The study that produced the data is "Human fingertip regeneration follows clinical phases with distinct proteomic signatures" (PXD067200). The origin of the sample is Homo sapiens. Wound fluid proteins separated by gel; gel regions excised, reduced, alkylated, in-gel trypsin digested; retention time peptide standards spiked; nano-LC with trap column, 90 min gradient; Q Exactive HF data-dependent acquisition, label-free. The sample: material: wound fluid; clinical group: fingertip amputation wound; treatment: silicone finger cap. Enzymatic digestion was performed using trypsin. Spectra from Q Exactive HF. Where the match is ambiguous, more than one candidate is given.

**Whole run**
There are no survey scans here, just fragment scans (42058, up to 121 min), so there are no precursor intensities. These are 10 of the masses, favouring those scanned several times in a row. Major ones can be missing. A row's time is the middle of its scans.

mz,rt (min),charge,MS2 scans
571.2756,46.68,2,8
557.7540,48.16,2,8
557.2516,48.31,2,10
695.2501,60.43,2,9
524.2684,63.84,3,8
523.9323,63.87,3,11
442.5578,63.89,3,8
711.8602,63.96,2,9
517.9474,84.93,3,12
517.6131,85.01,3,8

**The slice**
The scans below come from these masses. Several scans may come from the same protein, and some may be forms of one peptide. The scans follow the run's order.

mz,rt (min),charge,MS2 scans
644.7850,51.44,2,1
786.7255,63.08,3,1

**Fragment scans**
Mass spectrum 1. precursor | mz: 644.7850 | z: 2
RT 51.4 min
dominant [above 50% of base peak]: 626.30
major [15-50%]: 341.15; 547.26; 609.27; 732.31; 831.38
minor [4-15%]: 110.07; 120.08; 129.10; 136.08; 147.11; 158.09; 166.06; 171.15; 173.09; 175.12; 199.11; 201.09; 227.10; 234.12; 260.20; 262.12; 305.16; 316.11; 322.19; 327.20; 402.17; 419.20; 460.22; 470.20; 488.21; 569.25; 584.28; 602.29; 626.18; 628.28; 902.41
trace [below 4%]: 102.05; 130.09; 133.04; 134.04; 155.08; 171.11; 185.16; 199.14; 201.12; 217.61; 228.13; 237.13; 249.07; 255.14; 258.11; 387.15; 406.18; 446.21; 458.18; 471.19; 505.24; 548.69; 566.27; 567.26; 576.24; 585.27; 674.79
Fragment ions:
| m/z | ion |
|---|---|
| 175.12 | y1 |
| 406.18 | y3 |
| 569.25 | y4 |
| 732.31 | y5 |
| 831.38 | y6 |
| 902.41 | y7 |
| 609.27 | y10++ |
| 201.09 | b2 |
| 258.11 | b3 |
| 387.15 | b4 |
| 458.18 | b5 |
| 158.09 | y1-NH3 |
| 173.09 | a2 |
| 316.11 | int. EGT[Formyl] |
| 102.05 | immonium E |
| 133.04 | immonium C(cam) |
| 136.08 | immonium Y |
Peptide candidates:
#1 AEGT[Formyl]AVYYC[Carbamidomethyl]AR - probable, 90%

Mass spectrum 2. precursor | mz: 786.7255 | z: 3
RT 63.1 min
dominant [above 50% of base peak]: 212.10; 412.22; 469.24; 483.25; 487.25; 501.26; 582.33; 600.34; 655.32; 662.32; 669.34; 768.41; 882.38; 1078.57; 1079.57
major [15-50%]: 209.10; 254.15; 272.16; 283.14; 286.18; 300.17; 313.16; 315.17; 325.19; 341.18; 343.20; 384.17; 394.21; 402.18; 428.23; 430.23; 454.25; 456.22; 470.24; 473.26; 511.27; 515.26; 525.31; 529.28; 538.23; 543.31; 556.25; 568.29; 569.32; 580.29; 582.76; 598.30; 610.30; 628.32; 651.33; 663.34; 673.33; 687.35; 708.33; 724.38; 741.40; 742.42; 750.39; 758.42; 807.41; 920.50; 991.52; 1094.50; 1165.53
Fragment ions:
| m/z | ion |
|---|---|
| 669.34 | y12++ |
| 807.41 | y14++ |
| 341.18 | b3-H2O |
Peptide candidates:
#1 [Carbamidomethyl]-SITSPTTLYDRYSSPPASTTR - unlikely, 30%
#2 TANRDAALSSHRHPGC[Carbamidomethyl]AQRPR - unlikely, 15%
The fragments do not clearly separate these candidates.

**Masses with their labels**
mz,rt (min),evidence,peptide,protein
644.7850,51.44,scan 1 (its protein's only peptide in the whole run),AEGT[Formyl]AVYYC[Carbamidomethyl]AR,IGHV3-38 (rests on one peptide)
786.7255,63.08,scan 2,[Carbamidomethyl]-SITSPTTLYDRYSSPPASTTR (only a guess),"RBL2, if the peptide is right"